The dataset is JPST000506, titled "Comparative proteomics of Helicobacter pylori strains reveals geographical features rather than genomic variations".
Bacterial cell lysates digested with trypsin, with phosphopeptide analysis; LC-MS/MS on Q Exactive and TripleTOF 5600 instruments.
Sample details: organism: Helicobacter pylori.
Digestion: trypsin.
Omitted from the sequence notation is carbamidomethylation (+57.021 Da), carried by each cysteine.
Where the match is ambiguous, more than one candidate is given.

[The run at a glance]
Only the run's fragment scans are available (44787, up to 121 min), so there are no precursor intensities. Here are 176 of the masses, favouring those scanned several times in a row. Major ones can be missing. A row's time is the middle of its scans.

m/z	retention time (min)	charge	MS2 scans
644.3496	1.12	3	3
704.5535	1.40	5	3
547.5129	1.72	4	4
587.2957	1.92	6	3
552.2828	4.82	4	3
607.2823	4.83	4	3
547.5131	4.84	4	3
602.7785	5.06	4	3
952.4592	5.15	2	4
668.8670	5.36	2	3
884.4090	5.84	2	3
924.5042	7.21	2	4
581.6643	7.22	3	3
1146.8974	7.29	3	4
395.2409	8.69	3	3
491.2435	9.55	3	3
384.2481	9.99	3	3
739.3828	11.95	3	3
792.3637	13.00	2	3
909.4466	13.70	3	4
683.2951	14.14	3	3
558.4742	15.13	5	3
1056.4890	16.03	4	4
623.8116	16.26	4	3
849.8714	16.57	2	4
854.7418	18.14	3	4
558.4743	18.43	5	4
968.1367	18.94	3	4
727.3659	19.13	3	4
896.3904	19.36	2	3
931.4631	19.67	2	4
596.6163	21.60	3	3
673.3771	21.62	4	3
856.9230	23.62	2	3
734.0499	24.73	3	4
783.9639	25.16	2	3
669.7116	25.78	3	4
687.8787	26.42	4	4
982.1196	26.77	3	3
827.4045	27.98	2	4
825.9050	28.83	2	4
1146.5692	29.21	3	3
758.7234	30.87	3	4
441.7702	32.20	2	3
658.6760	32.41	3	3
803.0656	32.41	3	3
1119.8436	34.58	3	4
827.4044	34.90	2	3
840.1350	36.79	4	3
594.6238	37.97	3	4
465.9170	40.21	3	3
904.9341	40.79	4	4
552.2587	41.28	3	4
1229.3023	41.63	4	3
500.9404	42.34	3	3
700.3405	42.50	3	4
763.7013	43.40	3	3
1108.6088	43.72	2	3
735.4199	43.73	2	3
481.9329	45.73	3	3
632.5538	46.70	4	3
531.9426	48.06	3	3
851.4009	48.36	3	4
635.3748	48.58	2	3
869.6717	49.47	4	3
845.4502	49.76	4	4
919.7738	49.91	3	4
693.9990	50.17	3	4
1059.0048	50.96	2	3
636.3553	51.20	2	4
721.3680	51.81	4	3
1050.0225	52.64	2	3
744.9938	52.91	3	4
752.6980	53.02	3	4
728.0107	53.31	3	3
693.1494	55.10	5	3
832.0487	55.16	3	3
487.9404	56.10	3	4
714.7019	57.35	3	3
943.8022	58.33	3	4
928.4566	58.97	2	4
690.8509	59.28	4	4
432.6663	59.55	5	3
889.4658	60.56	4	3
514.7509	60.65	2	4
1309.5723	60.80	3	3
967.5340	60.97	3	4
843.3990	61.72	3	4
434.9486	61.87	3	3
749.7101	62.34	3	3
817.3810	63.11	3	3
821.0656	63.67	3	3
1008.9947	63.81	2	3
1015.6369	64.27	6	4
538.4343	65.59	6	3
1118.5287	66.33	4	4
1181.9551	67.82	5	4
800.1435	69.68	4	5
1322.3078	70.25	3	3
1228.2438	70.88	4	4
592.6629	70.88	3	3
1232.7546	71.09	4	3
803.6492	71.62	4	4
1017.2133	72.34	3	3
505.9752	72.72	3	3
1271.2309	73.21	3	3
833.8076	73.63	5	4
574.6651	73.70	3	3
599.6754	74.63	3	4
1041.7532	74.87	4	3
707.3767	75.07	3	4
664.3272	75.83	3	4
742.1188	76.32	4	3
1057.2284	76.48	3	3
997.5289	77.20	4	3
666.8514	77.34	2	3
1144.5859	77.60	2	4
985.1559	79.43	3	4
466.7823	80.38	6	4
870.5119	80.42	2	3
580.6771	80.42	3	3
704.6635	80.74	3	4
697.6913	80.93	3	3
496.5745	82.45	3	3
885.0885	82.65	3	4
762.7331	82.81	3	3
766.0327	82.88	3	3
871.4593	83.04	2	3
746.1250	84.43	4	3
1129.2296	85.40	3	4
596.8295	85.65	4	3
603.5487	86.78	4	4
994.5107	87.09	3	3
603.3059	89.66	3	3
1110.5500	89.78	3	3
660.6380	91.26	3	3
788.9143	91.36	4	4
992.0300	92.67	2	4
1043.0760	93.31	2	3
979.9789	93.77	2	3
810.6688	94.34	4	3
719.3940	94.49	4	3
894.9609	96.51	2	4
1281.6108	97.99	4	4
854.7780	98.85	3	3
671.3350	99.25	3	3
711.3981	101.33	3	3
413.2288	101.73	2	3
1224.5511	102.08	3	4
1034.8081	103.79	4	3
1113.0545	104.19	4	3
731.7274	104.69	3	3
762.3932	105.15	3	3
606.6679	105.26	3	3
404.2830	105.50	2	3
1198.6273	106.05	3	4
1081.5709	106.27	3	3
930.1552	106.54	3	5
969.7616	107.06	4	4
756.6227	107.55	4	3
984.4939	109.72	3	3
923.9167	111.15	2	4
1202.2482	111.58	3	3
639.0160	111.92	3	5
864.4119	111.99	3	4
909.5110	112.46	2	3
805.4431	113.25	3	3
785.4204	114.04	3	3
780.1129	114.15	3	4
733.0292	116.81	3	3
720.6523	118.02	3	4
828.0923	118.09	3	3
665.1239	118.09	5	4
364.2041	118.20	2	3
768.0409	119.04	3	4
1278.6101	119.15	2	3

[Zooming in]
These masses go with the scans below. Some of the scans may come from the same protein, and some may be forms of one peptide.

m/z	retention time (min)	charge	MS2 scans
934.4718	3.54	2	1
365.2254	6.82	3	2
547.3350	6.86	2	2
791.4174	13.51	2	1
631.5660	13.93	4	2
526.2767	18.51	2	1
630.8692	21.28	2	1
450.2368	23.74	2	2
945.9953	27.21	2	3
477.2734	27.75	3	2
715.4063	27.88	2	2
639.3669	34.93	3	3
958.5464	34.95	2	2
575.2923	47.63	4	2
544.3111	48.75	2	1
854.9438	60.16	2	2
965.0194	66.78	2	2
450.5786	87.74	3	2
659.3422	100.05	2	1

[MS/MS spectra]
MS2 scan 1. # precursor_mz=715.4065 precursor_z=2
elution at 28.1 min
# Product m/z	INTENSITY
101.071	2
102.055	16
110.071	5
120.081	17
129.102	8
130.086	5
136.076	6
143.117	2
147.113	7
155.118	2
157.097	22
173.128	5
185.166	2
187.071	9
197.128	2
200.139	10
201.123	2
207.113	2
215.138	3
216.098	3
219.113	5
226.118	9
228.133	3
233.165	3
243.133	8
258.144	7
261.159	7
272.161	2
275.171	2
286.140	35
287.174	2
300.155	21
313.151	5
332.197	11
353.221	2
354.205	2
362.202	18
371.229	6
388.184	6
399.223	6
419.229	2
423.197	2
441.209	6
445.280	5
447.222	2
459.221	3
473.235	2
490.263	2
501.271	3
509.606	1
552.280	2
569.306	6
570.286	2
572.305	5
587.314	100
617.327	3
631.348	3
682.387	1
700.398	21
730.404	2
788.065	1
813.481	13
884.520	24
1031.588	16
Top hit: VGELFALIPQSQK - 99%
Protein: SH3 domain-containing protein (HG562_00415, A0AAE7TRY4)
What each peak is:
  147.113 y1 +K
  275.171 y2 +Q
  362.202 y3 +S
  490.263 y4 +Q
  587.314 y5 +P
  700.398 y6 +I
  813.481 y7 +L
  884.520 y8 +A
  1031.588 y9 +F
  157.097 b2 +VG
  286.140 b3 +E
  399.223 b4 +L
  617.327 b6 +FA
  130.086 y1-NH3
  473.235 y4-NH3
  569.306 y5-H2O
  570.286 y5-NH3
  682.387 y6-H2O
  129.102 a2
  258.144 a3
  371.229 a4
  187.071 int(GE)
  215.138 int(EL-CO)
  216.098 int(QS)
  219.113 int(FA)
  226.118 int(PQ)
  233.165 int(LF-CO)
  243.133 int(EL)
  261.159 int(LF)
  300.155 int(GEL)
  313.151 int(PQS)
  332.197 int(LFA)
  441.209 int(PQSQ)
  445.280 int(LFAL)
  447.222 int(GELF)
  101.071 imm(Q)
  102.055 imm(E)
  120.081 imm(F)

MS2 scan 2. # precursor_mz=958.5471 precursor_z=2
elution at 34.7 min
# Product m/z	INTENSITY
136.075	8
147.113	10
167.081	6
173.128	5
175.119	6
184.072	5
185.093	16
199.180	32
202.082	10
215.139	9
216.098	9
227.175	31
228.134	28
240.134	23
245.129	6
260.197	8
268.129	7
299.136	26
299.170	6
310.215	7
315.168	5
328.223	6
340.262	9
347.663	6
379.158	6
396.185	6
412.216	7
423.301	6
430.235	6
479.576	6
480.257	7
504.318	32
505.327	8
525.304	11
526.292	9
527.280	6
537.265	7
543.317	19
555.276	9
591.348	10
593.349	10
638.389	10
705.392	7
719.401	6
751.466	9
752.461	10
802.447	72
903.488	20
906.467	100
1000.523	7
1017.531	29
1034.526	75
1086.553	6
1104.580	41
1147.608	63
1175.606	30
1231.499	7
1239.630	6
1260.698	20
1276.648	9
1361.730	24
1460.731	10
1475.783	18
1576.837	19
Top hit: IILTNTLIQPSEIAAYR - 99%
Protein: site-specific DNA-methyltransferase (adenine-specific) (F7218_02165, A0A7K1NZ49)
What each peak is:
  175.119 y1 +R
  480.257 y4 +AAY
  593.349 y5 +I
  906.467 y8 +PSE
  1034.526 y9 +Q
  1147.608 y10 +I
  1260.698 y11 +L
  1361.730 y12 +T
  1475.783 y13 +N
  1576.837 y14 +T
  227.175 b2 +II
  340.262 b3 +L
  423.301 b4-H2O
  638.389 b6-H2O
  751.466 b7-H2O
  752.461 b7-NH3
  199.180 a2
  167.081 int(PS-H2O)
  185.093 int(PS)
  215.139 int(LT)
  216.098 int(TN)
  310.215 int(ILT-H2O)
  328.223 int(ILT)
  136.075 imm(Y)

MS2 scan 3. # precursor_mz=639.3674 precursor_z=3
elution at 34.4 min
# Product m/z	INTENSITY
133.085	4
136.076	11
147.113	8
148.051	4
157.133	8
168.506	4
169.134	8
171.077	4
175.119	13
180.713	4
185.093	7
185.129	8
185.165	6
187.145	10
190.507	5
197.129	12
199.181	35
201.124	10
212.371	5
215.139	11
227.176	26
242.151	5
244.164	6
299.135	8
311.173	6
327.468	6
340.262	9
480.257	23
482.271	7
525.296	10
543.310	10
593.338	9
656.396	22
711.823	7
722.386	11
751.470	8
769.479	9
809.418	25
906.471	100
The same neutral mass as scan 2, at another charge and at about the same time. Recurring here: scan 2's b2, b3, y1, y4, y5 and y8.
Top hit: IILTNTLIQPSEIAAYR - 99%
Protein: site-specific DNA-methyltransferase (adenine-specific) (F7218_02165, A0A7K1NZ49)
What each peak is:
  175.119 y1 +R
  480.257 y4 +AAY
  593.338 y5 +I
  722.386 y6 +E
  809.418 y7 +S
  906.471 y8 +P
  227.176 b2 +II
  340.262 b3 +L
  656.396 b6 +TNT
  769.479 b7 +L
  751.470 b7-H2O
  199.181 a2
  157.133 int(IA-CO)
  185.093 int(PS)
  185.129 int(IA)
  187.145 int(LT-CO)
  197.129 int(LT-H2O)
  215.139 int(LT)
  242.151 int(IQ)
  136.076 imm(Y)

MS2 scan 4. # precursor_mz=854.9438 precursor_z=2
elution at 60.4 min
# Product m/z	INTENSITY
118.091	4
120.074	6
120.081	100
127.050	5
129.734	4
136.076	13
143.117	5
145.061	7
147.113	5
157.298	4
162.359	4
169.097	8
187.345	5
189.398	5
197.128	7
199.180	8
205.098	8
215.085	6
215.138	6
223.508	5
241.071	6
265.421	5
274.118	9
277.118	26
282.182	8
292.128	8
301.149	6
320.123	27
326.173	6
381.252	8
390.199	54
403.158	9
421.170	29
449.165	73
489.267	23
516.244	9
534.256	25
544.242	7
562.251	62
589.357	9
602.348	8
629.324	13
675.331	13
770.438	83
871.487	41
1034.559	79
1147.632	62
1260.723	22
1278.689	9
Top hit: no confident match

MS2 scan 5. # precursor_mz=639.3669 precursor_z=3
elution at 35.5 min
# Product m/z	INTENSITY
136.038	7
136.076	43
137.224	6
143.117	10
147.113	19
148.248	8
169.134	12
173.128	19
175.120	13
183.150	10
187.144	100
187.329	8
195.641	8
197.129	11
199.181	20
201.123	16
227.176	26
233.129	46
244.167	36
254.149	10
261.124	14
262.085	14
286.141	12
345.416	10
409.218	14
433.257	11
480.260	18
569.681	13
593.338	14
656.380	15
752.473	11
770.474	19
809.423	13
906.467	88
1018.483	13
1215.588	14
The same neutral mass as scan 2, at another charge. Recurring here: that scan's b2, y1, y4, y5 and y8.
Top hit: IILTNTLIQPSEIAAYR - 90%
Protein: site-specific DNA-methyltransferase (adenine-specific) (F7218_02165, A0A7K1NZ49)
What each peak is:
  175.120 y1 +R
  409.218 y3 +AY
  480.260 y4 +A
  593.338 y5 +I
  809.423 y7 +SE
  906.467 y8 +P
  227.176 b2 +II
  199.181 a2
  136.076 imm(Y)

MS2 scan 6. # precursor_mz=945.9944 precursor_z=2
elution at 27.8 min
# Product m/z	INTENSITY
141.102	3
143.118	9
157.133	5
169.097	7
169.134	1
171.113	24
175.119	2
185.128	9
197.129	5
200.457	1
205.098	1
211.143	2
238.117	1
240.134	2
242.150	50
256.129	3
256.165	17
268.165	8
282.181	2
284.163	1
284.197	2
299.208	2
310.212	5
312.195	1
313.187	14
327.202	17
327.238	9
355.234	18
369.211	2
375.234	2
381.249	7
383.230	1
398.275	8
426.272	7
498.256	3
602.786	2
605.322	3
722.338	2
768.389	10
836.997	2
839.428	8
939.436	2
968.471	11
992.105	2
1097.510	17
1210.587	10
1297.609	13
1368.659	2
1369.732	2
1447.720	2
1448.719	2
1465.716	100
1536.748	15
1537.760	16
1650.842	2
Top hit: AVALAPASLEEAYTETVR - 99%
Protein: 2-oxoglutarate synthase subunit alpha (BIZ48_02815, A0A0K9MSJ2)
What each peak is:
  175.119 y1 +R
  375.234 y3 +TV
  605.322 y5 +TE
  768.389 y6 +Y
  839.428 y7 +A
  968.471 y8 +E
  1097.510 y9 +E
  1210.587 y10 +L
  1297.609 y11 +S
  1368.659 y12 +A
  1465.716 y13 +P
  1536.748 y14 +A
  171.113 b2 +AV
  242.150 b3 +A
  355.234 b4 +L
  426.272 b5 +A
  1447.720 y13-H2O
  143.118 a2
  327.238 a4
  398.275 a5
  141.102 int(AP-CO)
  157.133 int(AL-CO)
  169.097 int(AP)
  185.128 int(AL)
  238.117 int(PAS-H2O)
  240.134 int(APA)
  256.129 int(PAS)
  256.165 int(ALA)
  282.181 int(LAP)
  284.197 int(VAL)
  369.211 int(PASL)
  498.256 int(PASLE)
  1448.719 y13-H2O isotope
  1537.760 y14 isotope

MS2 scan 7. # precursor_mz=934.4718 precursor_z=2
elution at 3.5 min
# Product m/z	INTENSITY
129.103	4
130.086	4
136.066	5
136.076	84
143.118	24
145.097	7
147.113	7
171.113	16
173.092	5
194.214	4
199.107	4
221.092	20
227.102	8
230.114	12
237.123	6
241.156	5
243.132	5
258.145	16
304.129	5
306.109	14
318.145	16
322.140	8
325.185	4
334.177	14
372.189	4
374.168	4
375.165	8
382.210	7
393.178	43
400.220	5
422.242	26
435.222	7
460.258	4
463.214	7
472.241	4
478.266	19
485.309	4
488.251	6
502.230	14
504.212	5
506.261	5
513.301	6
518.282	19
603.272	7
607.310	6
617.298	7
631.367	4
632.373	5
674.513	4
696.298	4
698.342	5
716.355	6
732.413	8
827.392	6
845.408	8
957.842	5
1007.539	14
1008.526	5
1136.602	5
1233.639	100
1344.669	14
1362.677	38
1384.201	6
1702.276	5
Top hit: ATYGIEPEFQTIEIEK - 99%
Protein: site-specific DNA-methyltransferase (adenine-specific) (F7218_02165, A0A7K1NZ49)
What each peak is:
  147.113 y1 +K
  518.282 y4 +EIE
  631.367 y5 +I
  732.413 y6 +T
  1007.539 y8 +FQ
  1233.639 y10 +PE
  1362.677 y11 +E
  173.092 b2 +AT
  393.178 b4 +YG
  506.261 b5 +I
  129.103 y1-H2O
  130.086 y1-NH3
  258.145 y2-H2O
  1344.669 y11-H2O
  318.145 b3-H2O
  375.165 b4-H2O
  488.251 b5-H2O
  617.298 b6-H2O
  145.097 a2
  478.266 a5
  143.118 int(GI-CO)
  171.113 int(GI)
  199.107 int(EP-CO)
  221.092 int(YG)
  227.102 int(EP)
  230.114 int(QT)
  243.132 int(IE)
  304.129 int(TYG-H2O)
  322.140 int(TYG)
  334.177 int(YGI)
  374.168 int(PEF)
  435.222 int(TYGI)
  472.241 int(QTIE)
  502.230 int(PEFQ)
  136.076 imm(Y)

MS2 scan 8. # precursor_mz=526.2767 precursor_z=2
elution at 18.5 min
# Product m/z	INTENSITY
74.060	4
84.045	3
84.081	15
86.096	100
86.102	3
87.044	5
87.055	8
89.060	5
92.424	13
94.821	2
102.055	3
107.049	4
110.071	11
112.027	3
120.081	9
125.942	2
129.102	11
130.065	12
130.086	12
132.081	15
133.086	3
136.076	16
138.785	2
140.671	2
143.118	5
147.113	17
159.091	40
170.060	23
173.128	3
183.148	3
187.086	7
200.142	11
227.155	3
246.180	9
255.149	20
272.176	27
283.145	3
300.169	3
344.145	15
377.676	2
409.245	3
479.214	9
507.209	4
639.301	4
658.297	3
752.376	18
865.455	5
Top hit: WLLDDYVK - 99%
Protein: site-specific DNA-methyltransferase (adenine-specific) (F7218_02165, A0A7K1NZ49)
What each peak is:
  147.113 y1 +K
  246.180 y2 +V
  409.245 y3 +Y
  639.301 y5 +DD
  752.376 y6 +L
  865.455 y7 +L
  300.169 b2 +WL
  129.102 y1-H2O
  130.086 y1-NH3
  272.176 a2
  344.145 int(LDD)
  507.209 int(LDDY)
  84.081 imm(K-NH3)
  86.096 imm(L/I)
  136.076 imm(Y)
  159.091 imm(W)

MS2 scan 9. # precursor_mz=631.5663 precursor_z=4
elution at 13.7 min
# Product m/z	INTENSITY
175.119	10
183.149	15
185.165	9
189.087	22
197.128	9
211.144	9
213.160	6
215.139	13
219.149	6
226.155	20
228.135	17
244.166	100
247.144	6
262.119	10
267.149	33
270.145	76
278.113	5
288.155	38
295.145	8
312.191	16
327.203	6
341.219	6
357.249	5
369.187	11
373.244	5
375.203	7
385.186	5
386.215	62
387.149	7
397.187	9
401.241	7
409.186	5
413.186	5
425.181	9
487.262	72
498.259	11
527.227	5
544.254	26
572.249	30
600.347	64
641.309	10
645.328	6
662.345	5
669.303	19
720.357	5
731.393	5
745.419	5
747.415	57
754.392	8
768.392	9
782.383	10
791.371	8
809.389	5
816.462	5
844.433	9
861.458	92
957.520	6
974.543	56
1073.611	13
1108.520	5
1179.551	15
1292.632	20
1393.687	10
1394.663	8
Top hit: unknown

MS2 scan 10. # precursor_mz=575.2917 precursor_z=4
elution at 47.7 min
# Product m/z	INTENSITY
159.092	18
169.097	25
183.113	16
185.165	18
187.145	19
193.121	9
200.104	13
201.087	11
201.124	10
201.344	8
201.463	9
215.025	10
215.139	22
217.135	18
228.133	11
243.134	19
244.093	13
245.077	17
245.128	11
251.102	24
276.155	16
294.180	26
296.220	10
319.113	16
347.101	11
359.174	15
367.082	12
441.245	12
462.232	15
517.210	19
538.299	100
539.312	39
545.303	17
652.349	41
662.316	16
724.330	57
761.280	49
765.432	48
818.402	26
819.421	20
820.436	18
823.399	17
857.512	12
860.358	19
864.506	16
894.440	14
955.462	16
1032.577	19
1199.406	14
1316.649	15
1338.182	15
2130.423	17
Top hit: DYKPYGVAQDEPAVLNPFFK - 99%
Protein: 2-oxoglutarate synthase subunit alpha (BIZ48_02815, A0A0K9MSJ2)
What each peak is:
  294.180 y2 +FK
  441.245 y3 +F
  538.299 y4 +P
  652.349 y5 +N
  765.432 y6 +L
  864.506 y7 +V
  1032.577 y9 +PA
  724.330 b6
  823.399 b7 +V
  894.440 b8 +A
  251.102 a2
  228.133 int(GVA)
  359.174 int(NPF)

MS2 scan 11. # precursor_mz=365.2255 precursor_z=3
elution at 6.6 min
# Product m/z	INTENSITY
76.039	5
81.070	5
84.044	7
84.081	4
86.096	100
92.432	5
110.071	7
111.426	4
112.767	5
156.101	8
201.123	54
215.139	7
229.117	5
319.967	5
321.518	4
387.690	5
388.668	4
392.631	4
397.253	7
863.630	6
Top hit: DIELLIHLK - 80%; anything else - 20%
Protein: SH3 domain-containing protein (HG562_00415, A0AAE7TRY4), if the peptide is right
What each peak is:
  397.253 y3 +HLK
  229.117 b2 +DI
  201.123 a2
  84.044 imm(E-H2O)
  84.081 imm(K-NH3)
  86.096 imm(L/I)
  110.071 imm(H)

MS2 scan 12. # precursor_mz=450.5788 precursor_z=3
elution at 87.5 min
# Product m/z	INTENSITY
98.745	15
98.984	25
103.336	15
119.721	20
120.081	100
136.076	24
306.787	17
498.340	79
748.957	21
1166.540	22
Top hit: DSFANFGILLPR - 60%; anything else - 40%
Protein: SH3 domain-containing protein (HG562_00415, A0AAE7TRY4), if the peptide is right
What each peak is:
  498.340 y4
  120.081 imm(F)

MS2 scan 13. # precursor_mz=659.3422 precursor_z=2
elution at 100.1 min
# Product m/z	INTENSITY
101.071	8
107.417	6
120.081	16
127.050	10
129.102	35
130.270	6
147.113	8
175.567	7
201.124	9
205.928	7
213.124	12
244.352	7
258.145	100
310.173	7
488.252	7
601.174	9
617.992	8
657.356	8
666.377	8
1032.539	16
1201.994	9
Top hit: unidentified

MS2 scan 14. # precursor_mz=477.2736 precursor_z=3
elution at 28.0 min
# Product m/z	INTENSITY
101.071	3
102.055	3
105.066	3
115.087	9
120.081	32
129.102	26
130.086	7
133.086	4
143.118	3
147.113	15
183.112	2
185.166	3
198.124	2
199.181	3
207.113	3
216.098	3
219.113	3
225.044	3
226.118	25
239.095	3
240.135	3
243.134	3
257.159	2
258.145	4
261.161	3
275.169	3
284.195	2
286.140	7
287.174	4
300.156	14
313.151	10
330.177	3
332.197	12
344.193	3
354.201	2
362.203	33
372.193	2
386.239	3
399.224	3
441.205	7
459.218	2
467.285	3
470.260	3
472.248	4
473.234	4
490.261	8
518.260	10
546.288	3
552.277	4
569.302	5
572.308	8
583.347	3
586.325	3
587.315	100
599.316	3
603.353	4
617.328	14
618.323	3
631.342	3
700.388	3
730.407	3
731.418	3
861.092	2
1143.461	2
The same neutral mass as scan 1, in a different charge state and at about the same time. Shared peaks include scan 1's b3, b4, b6, y1, y2, y3, y4 and y5.
Top hit: VGELFALIPQSQK - 99%
Protein: SH3 domain-containing protein (HG562_00415, A0AAE7TRY4)
What each peak is:
  147.113 y1 +K
  275.169 y2 +Q
  362.203 y3 +S
  490.261 y4 +Q
  587.315 y5 +P
  286.140 b3 +VGE
  399.224 b4 +L
  546.288 b5 +F
  617.328 b6 +A
  730.407 b7 +L
  130.086 y1-NH3
  257.159 y2-H2O
  344.193 y3-H2O
  472.248 y4-H2O
  473.234 y4-NH3
  569.302 y5-H2O
  599.316 b6-H2O
  129.102 a2
  258.145 a3
  198.124 int(PQ-CO)
  216.098 int(QS)
  219.113 int(FA)
  226.118 int(PQ)
  243.134 int(EL)
  261.161 int(LF)
  300.156 int(GEL)
  313.151 int(PQS)
  332.197 int(LFA)
  441.205 int(PQSQ)
  101.071 imm(Q)
  102.055 imm(E)
  120.081 imm(F)

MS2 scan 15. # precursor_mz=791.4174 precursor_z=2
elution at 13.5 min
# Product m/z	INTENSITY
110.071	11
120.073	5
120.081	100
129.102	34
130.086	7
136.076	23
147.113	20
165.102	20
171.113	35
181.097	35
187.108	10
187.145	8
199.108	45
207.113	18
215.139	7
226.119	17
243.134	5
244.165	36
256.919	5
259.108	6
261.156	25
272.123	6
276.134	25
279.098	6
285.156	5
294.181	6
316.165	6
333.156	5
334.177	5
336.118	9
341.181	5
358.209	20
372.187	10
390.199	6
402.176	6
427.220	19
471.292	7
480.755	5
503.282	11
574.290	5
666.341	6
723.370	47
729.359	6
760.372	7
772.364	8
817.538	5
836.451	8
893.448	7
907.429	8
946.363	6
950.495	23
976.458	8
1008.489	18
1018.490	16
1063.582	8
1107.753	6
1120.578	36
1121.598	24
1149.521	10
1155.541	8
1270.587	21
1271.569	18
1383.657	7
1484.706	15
Top hit: VSFQGLNIGYIENK - 99%
Protein: site-specific DNA-methyltransferase (adenine-specific) (F7218_02165, A0A7K1NZ49)
What each peak is:
  147.113 y1 +K
  261.156 y2 +N
  390.199 y3 +E
  503.282 y4 +I
  666.341 y5 +Y
  723.370 y6 +G
  836.451 y7 +I
  950.495 y8 +N
  1063.582 y9 +L
  187.108 b2 +VS
  334.177 b3 +F
  129.102 y1-H2O
  130.086 y1-NH3
  372.187 y3-H2O
  316.165 b3-H2O
  729.359 b7-NH3
  285.156 int(GLN)
  333.156 int(FQG)
  120.081 imm(F)
  136.076 imm(Y)

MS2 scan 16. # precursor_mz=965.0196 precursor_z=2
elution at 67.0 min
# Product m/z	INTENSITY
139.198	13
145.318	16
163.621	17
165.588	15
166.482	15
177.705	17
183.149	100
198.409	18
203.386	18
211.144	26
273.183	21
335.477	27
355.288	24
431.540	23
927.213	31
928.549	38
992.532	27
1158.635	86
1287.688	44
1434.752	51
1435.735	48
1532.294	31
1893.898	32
Top hit: GLNPIFETELLNAQEIK - 90%
Protein: site-specific DNA-methyltransferase (adenine-specific) (F7218_02165, A0A7K1NZ49)
What each peak is:
  928.549 y8
  1158.635 y10 +TE
  1287.688 y11 +E
  1434.752 y12 +F

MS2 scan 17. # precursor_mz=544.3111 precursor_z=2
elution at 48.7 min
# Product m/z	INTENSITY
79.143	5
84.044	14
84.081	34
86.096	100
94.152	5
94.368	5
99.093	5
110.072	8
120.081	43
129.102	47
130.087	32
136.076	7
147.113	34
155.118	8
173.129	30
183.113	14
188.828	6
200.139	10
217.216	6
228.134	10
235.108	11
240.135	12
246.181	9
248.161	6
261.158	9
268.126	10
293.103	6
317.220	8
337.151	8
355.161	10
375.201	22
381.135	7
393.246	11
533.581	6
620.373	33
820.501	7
Top hit: [Gln->pyro-Glu]-QGVSINLFVK - 99%
Protein: site-specific DNA-methyltransferase (adenine-specific) (F7218_02165, A0A7K1NZ49)
What each peak is:
  147.113 y1 +K
  246.181 y2 +V
  393.246 y3 +F
  620.373 y5 +NL
  820.501 y7 +SI
  268.126 b3 +[Gln->pyro-Glu]-QGV
  355.161 b4 +S
  129.102 y1-H2O
  130.087 y1-NH3
  337.151 b4-H2O
  84.044 a1
  240.135 a3
  200.139 int(IN-CO)
  228.134 int(IN)
  261.158 int(LF)
  375.201 int(NLF)
  84.081 imm(K-NH3)
  86.096 imm(L/I)
  120.081 imm(F)

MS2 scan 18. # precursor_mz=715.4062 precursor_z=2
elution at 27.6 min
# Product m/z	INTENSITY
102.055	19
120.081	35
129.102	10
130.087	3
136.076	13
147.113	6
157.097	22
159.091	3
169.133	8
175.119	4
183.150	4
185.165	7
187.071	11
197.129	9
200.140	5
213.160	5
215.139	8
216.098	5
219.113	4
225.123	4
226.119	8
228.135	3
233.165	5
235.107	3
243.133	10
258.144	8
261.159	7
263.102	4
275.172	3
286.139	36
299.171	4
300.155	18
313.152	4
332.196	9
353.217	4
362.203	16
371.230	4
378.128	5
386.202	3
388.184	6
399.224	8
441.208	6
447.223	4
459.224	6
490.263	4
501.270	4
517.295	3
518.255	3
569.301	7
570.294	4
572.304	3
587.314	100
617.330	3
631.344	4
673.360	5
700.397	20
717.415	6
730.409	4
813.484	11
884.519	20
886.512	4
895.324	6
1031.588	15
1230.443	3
The same precursor as scan 1. Shared peaks include scan 1's y2, y3, y4, y5, y6, y7, y8 and y9.
Top hit: VGELFALIPQSQK - 99%
Protein: SH3 domain-containing protein (HG562_00415, A0AAE7TRY4)
What each peak is:
  147.113 y1 +K
  275.172 y2 +Q
  362.203 y3 +S
  490.263 y4 +Q
  587.314 y5 +P
  700.397 y6 +I
  813.484 y7 +L
  884.519 y8 +A
  1031.588 y9 +F
  157.097 b2 +VG
  286.139 b3 +E
  399.224 b4 +L
  617.330 b6 +FA
  730.409 b7 +L
  130.087 y1-NH3
  569.301 y5-H2O
  129.102 a2
  258.144 a3
  371.230 a4
  187.071 int(GE)
  215.139 int(EL-CO)
  216.098 int(QS)
  219.113 int(FA)
  225.123 int(EL-H2O)
  226.119 int(PQ)
  233.165 int(LF-CO)
  243.133 int(EL)
  261.159 int(LF)
  300.155 int(GEL)
  313.152 int(PQS)
  332.196 int(LFA)
  441.208 int(PQSQ)
  447.223 int(GELF)
  102.055 imm(E)
  120.081 imm(F)

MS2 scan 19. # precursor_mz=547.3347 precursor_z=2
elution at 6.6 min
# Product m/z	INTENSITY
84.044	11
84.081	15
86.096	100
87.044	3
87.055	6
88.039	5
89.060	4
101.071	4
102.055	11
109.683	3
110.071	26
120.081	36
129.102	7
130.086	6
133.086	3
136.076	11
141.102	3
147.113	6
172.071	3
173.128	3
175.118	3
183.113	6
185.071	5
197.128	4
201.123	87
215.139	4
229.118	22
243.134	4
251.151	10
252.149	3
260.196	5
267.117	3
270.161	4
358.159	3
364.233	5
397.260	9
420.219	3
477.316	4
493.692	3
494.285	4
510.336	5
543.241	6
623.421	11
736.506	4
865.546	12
Top hit: DIELLIHLK - 99%
Protein: SH3 domain-containing protein (HG562_00415, A0AAE7TRY4)
What each peak is:
  147.113 y1 +K
  260.196 y2 +L
  397.260 y3 +H
  510.336 y4 +I
  623.421 y5 +L
  736.506 y6 +L
  865.546 y7 +E
  229.118 b2 +DI
  358.159 b3 +E
  129.102 y1-H2O
  130.086 y1-NH3
  88.039 a1
  201.123 a2
  215.139 int(IE-CO)
  243.134 int(IE)
  251.151 int(IH)
  364.233 int(LIH)
  477.316 int(LLIH)
  84.044 imm(E-H2O)
  84.081 imm(K-NH3)
  86.096 imm(L/I)
  102.055 imm(E)
  110.071 imm(H)

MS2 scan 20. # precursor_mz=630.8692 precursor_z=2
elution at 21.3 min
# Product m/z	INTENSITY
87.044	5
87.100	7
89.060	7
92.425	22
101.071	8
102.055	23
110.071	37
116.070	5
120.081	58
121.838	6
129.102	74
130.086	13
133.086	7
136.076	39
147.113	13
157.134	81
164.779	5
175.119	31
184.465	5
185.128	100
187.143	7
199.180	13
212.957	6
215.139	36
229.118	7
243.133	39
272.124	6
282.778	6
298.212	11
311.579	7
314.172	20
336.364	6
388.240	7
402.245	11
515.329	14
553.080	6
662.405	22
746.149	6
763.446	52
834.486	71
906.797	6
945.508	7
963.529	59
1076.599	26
Top hit: ALLEATFLQVR - 99%
Protein: Exodeoxyribonuclease 7 large subunit (xseA, O25039)
What each peak is:
  175.119 y1 +R
  402.245 y3 +QV
  515.329 y4 +L
  662.405 y5 +F
  763.446 y6 +T
  834.486 y7 +A
  963.529 y8 +E
  1076.599 y9 +L
  185.128 b2 +AL
  298.212 b3 +L
  945.508 y8-H2O
  157.134 a2
  215.139 int(LE-CO)
  243.133 int(LE)
  314.172 int(LEA)
  101.071 imm(Q)
  102.055 imm(E)
  120.081 imm(F)

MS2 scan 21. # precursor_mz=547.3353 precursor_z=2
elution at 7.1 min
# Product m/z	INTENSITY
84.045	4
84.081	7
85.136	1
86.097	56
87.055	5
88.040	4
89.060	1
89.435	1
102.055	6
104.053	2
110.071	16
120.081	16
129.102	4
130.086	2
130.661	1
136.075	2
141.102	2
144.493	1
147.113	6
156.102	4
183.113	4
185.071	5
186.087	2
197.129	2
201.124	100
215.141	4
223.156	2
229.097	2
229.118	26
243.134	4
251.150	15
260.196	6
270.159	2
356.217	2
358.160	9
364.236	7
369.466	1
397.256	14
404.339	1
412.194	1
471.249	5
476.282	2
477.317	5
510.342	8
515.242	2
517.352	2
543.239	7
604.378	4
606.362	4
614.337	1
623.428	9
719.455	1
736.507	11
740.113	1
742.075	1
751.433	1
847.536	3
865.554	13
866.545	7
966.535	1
The same precursor as scan 19. Recurring here: scan 19's b3, y1, y2, y3, y4, y5, y6 and y7.
Top hit: DIELLIHLK - 99%
Protein: SH3 domain-containing protein (HG562_00415, A0AAE7TRY4)
What each peak is:
  147.113 y1 +K
  260.196 y2 +L
  397.256 y3 +H
  510.342 y4 +I
  623.428 y5 +L
  736.507 y6 +L
  865.554 y7 +E
  229.118 b2 +DI
  358.160 b3 +E
  471.249 b4 +L
  129.102 y1-H2O
  130.086 y1-NH3
  847.536 y7-H2O
  88.040 a1
  201.124 a2
  215.141 int(IE-CO)
  223.156 int(IH-CO)
  243.134 int(IE)
  251.150 int(IH)
  356.217 int(IEL)
  364.236 int(LIH)
  477.317 int(LLIH)
  84.045 imm(E-H2O)
  84.081 imm(K-NH3)
  86.097 imm(L/I)
  102.055 imm(E)
  110.071 imm(H)

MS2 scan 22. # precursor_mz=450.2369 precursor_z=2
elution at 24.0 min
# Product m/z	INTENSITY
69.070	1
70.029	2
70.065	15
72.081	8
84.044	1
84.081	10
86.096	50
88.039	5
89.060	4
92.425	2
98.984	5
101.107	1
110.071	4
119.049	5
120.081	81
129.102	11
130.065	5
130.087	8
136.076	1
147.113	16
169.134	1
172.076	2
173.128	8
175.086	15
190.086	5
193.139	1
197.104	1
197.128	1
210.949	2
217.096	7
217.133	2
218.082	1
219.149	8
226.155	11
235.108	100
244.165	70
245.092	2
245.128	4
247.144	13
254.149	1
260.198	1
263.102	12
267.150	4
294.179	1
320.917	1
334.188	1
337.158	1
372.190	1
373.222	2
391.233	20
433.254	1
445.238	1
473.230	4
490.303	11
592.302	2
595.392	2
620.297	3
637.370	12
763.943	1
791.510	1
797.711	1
Top hit: DFFVFPK - 98%
Protein: SH3 domain-containing protein (HG562_00415, A0AAE7TRY4)
What each peak is:
  147.113 y1 +K
  244.165 y2 +P
  391.233 y3 +F
  490.303 y4 +V
  637.370 y5 +F
  263.102 b2 +DF
  129.102 y1-H2O
  130.087 y1-NH3
  226.155 y2-H2O
  373.222 y3-H2O
  245.092 b2-H2O
  88.039 a1
  235.108 a2
  217.133 int(FP-CO)
  219.149 int(FV-CO)
  245.128 int(FP)
  247.144 int(FV)
  70.065 imm(P)
  72.081 imm(V)
  84.081 imm(K-NH3)
  101.107 imm(K)
  120.081 imm(F)

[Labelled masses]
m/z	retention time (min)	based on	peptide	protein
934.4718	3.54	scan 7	ATYGIEPEFQTIEIEK	site-specific DNA-methyltransferase (adenine-specific) (A0A7K1NZ49)
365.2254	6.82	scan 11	DIELLIHLK (uncertain)	SH3 domain-containing protein (A0AAE7TRY4), if the peptide is right
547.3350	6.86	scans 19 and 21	DIELLIHLK	SH3 domain-containing protein (A0AAE7TRY4)
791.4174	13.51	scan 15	VSFQGLNIGYIENK	site-specific DNA-methyltransferase (adenine-specific) (A0A7K1NZ49)
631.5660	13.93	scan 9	unknown	-
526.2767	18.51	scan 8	WLLDDYVK	site-specific DNA-methyltransferase (adenine-specific) (A0A7K1NZ49)
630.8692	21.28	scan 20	ALLEATFLQVR	xseA
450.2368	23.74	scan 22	DFFVFPK	SH3 domain-containing protein (A0AAE7TRY4)
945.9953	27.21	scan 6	AVALAPASLEEAYTETVR	2-oxoglutarate synthase subunit alpha (A0A0K9MSJ2)
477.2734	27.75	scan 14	VGELFALIPQSQK	SH3 domain-containing protein (A0AAE7TRY4)
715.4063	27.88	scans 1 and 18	VGELFALIPQSQK	SH3 domain-containing protein (A0AAE7TRY4)
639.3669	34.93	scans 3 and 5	IILTNTLIQPSEIAAYR	site-specific DNA-methyltransferase (adenine-specific) (A0A7K1NZ49)
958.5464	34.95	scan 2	IILTNTLIQPSEIAAYR	site-specific DNA-methyltransferase (adenine-specific) (A0A7K1NZ49)
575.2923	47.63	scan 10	DYKPYGVAQDEPAVLNPFFK	2-oxoglutarate synthase subunit alpha (A0A0K9MSJ2)
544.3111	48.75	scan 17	[Gln->pyro-Glu]-QGVSINLFVK	site-specific DNA-methyltransferase (adenine-specific) (A0A7K1NZ49)
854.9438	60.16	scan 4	unknown	-
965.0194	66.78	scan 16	GLNPIFETELLNAQEIK	site-specific DNA-methyltransferase (adenine-specific) (A0A7K1NZ49)
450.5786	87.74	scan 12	DSFANFGILLPR (uncertain)	SH3 domain-containing protein (A0AAE7TRY4), if the peptide is right
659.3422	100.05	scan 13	unknown	-

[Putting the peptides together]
- Scans 1, 14, 18, 19, 21 and 22: 3 peptides of SH3 domain-containing protein (HG562_00415, A0AAE7TRY4). These scans cover residues 200-208, 233-245 and 279-285 of its 457 residues. Scans 11 and 12 may belong here too.
- Scans 2, 3, 5, 7, 8, 15, 16 and 17: 6 peptides of site-specific DNA-methyltransferase (adenine-specific) (F7218_02165, A0A7K1NZ49). These scans cover residues 58-71, 436-469, 499-514, 561-568 and 642-651 of its 797 residues.
- Scans 6 and 10: 2 peptides of 2-oxoglutarate synthase subunit alpha (BIZ48_02815, A0A0K9MSJ2). These scans cover residues 135-152 and 203-222 of its 375 residues.